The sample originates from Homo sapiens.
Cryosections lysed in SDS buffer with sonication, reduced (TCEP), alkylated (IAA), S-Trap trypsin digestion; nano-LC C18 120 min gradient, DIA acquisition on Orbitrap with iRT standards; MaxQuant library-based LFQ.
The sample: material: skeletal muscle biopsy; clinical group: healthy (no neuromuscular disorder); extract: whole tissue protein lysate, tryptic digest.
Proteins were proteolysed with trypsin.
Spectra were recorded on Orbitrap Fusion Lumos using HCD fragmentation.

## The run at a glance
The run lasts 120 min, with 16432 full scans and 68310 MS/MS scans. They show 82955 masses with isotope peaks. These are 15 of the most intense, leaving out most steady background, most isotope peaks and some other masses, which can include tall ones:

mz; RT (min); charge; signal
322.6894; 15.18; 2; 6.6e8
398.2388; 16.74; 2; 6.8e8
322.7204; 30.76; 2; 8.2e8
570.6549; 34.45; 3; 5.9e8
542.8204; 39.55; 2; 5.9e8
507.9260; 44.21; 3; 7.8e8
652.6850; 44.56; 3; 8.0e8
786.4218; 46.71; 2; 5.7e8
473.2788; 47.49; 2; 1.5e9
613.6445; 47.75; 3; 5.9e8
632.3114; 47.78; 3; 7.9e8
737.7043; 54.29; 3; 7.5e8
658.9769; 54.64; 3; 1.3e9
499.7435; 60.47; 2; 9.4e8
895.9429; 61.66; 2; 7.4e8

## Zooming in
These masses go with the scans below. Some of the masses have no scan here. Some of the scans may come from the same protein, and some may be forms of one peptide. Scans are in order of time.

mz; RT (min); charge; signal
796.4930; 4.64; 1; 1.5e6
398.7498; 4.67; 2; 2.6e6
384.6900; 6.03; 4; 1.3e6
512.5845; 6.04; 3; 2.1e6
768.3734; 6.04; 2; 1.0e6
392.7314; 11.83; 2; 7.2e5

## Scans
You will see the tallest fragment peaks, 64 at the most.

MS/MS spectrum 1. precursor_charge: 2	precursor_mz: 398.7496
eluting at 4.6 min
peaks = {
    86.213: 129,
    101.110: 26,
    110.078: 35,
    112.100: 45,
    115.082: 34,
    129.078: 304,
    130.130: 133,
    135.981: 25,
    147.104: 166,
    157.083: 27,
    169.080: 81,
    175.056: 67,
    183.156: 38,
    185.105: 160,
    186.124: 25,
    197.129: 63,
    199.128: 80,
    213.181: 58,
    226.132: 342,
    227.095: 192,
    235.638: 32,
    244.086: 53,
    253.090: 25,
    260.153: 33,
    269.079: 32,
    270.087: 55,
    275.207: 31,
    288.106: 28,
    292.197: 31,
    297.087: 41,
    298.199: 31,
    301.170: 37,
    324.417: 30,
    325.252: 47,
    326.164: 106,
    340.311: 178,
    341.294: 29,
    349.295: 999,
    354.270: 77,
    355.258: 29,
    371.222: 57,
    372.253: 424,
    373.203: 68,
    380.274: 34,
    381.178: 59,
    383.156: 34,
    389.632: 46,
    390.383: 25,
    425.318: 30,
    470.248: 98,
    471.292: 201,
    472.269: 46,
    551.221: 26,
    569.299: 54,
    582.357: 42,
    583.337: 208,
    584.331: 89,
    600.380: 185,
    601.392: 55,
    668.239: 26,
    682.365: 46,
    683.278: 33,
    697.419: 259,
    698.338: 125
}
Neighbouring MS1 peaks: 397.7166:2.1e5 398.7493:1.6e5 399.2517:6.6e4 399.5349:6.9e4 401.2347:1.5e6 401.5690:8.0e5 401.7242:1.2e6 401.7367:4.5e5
Shortlist: {"VPEVPKK": "very high, 98%"}
Ions assigned: 372.253: y3; 697.419: y6; 583.337: y5-NH3; 600.380: y5; 326.164: b3; 584.331: y5-NH3 isotope; 197.129: b2; 601.392: y5 isotope; 582.357: y5-H2O; 275.207: y2

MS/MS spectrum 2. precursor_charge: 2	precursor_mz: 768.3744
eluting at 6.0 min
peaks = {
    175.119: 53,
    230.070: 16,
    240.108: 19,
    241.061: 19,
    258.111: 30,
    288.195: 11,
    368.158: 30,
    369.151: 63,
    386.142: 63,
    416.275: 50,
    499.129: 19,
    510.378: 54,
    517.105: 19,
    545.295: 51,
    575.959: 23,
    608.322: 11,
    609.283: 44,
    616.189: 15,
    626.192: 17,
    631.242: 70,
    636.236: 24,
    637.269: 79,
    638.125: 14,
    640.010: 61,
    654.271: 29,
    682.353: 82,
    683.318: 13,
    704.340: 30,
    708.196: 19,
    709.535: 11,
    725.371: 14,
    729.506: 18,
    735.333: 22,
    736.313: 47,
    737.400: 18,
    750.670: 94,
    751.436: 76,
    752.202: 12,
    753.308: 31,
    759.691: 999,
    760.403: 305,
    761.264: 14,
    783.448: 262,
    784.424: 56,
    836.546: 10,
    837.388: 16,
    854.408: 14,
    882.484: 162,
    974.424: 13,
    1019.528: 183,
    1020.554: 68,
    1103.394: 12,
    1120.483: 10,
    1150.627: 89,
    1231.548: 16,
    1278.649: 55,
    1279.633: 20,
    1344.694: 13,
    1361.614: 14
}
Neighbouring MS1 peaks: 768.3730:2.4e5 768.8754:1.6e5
Shortlist: {"QEQMHVTHEQIR": "very high, 99%"}
Ions assigned: 1019.528: y8; 882.484: y7; 682.353: y5; 369.151: b3-NH3; 1278.649: y10; 175.119: y1; 545.295: y4; 416.275: y3; 736.313: b6-NH3; 753.308: b6; 258.111: b2; 704.340: y11++; 368.158: b3-H2O; 654.271: b5; 636.236: b5-H2O; 735.333: b6-H2O; 1279.633: y10 isotope; 1231.548: b10-NH3; 837.388: b7-NH3; 854.408: b7; 1361.614: b11; 974.424: b8-NH3; 288.195: y2; 1120.483: b9

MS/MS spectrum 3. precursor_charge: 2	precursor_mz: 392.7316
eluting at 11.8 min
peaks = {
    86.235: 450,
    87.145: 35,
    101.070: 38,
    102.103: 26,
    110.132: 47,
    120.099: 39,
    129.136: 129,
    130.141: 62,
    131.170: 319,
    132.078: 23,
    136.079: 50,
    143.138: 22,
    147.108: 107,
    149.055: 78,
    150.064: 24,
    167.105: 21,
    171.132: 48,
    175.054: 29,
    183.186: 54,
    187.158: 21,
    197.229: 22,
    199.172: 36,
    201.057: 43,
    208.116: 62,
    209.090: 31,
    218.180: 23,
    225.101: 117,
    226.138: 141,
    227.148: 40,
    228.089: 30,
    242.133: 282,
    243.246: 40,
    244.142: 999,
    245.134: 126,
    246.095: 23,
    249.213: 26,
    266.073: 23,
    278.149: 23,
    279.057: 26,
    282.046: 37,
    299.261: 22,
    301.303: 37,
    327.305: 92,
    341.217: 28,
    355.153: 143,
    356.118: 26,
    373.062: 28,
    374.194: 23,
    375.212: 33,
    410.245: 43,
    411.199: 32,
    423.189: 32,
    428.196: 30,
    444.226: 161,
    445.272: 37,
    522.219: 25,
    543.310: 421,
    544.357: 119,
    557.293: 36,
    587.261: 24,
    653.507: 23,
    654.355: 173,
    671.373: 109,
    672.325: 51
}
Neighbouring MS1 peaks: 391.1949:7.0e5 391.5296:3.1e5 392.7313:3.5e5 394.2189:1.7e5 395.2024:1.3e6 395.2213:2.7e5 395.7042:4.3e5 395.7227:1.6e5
Shortlist: {"LQVAEPK": "very high, 99%"}
Ions assigned: 543.310: y5; 654.355: y6-NH3; 671.373: y6; 147.108: y1; 227.148: y2-NH3; 101.070: immonium Q; 341.217: b3

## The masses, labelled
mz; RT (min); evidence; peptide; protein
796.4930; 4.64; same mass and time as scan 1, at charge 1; VPEVPKK; TTN
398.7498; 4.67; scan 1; VPEVPKK; TTN
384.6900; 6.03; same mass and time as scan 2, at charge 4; QEQMHVTHEQIR; TTN
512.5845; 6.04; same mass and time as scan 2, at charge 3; QEQMHVTHEQIR; TTN
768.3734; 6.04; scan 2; QEQMHVTHEQIR; TTN
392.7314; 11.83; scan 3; LQVAEPK; a variant or close relative of OBSCN

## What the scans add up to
- Scans 1 and 2: 2 peptides of Titin (TTN, Q8WZ42). These scans cover residues 503-514 and 10243-10249 of its 34350 residues.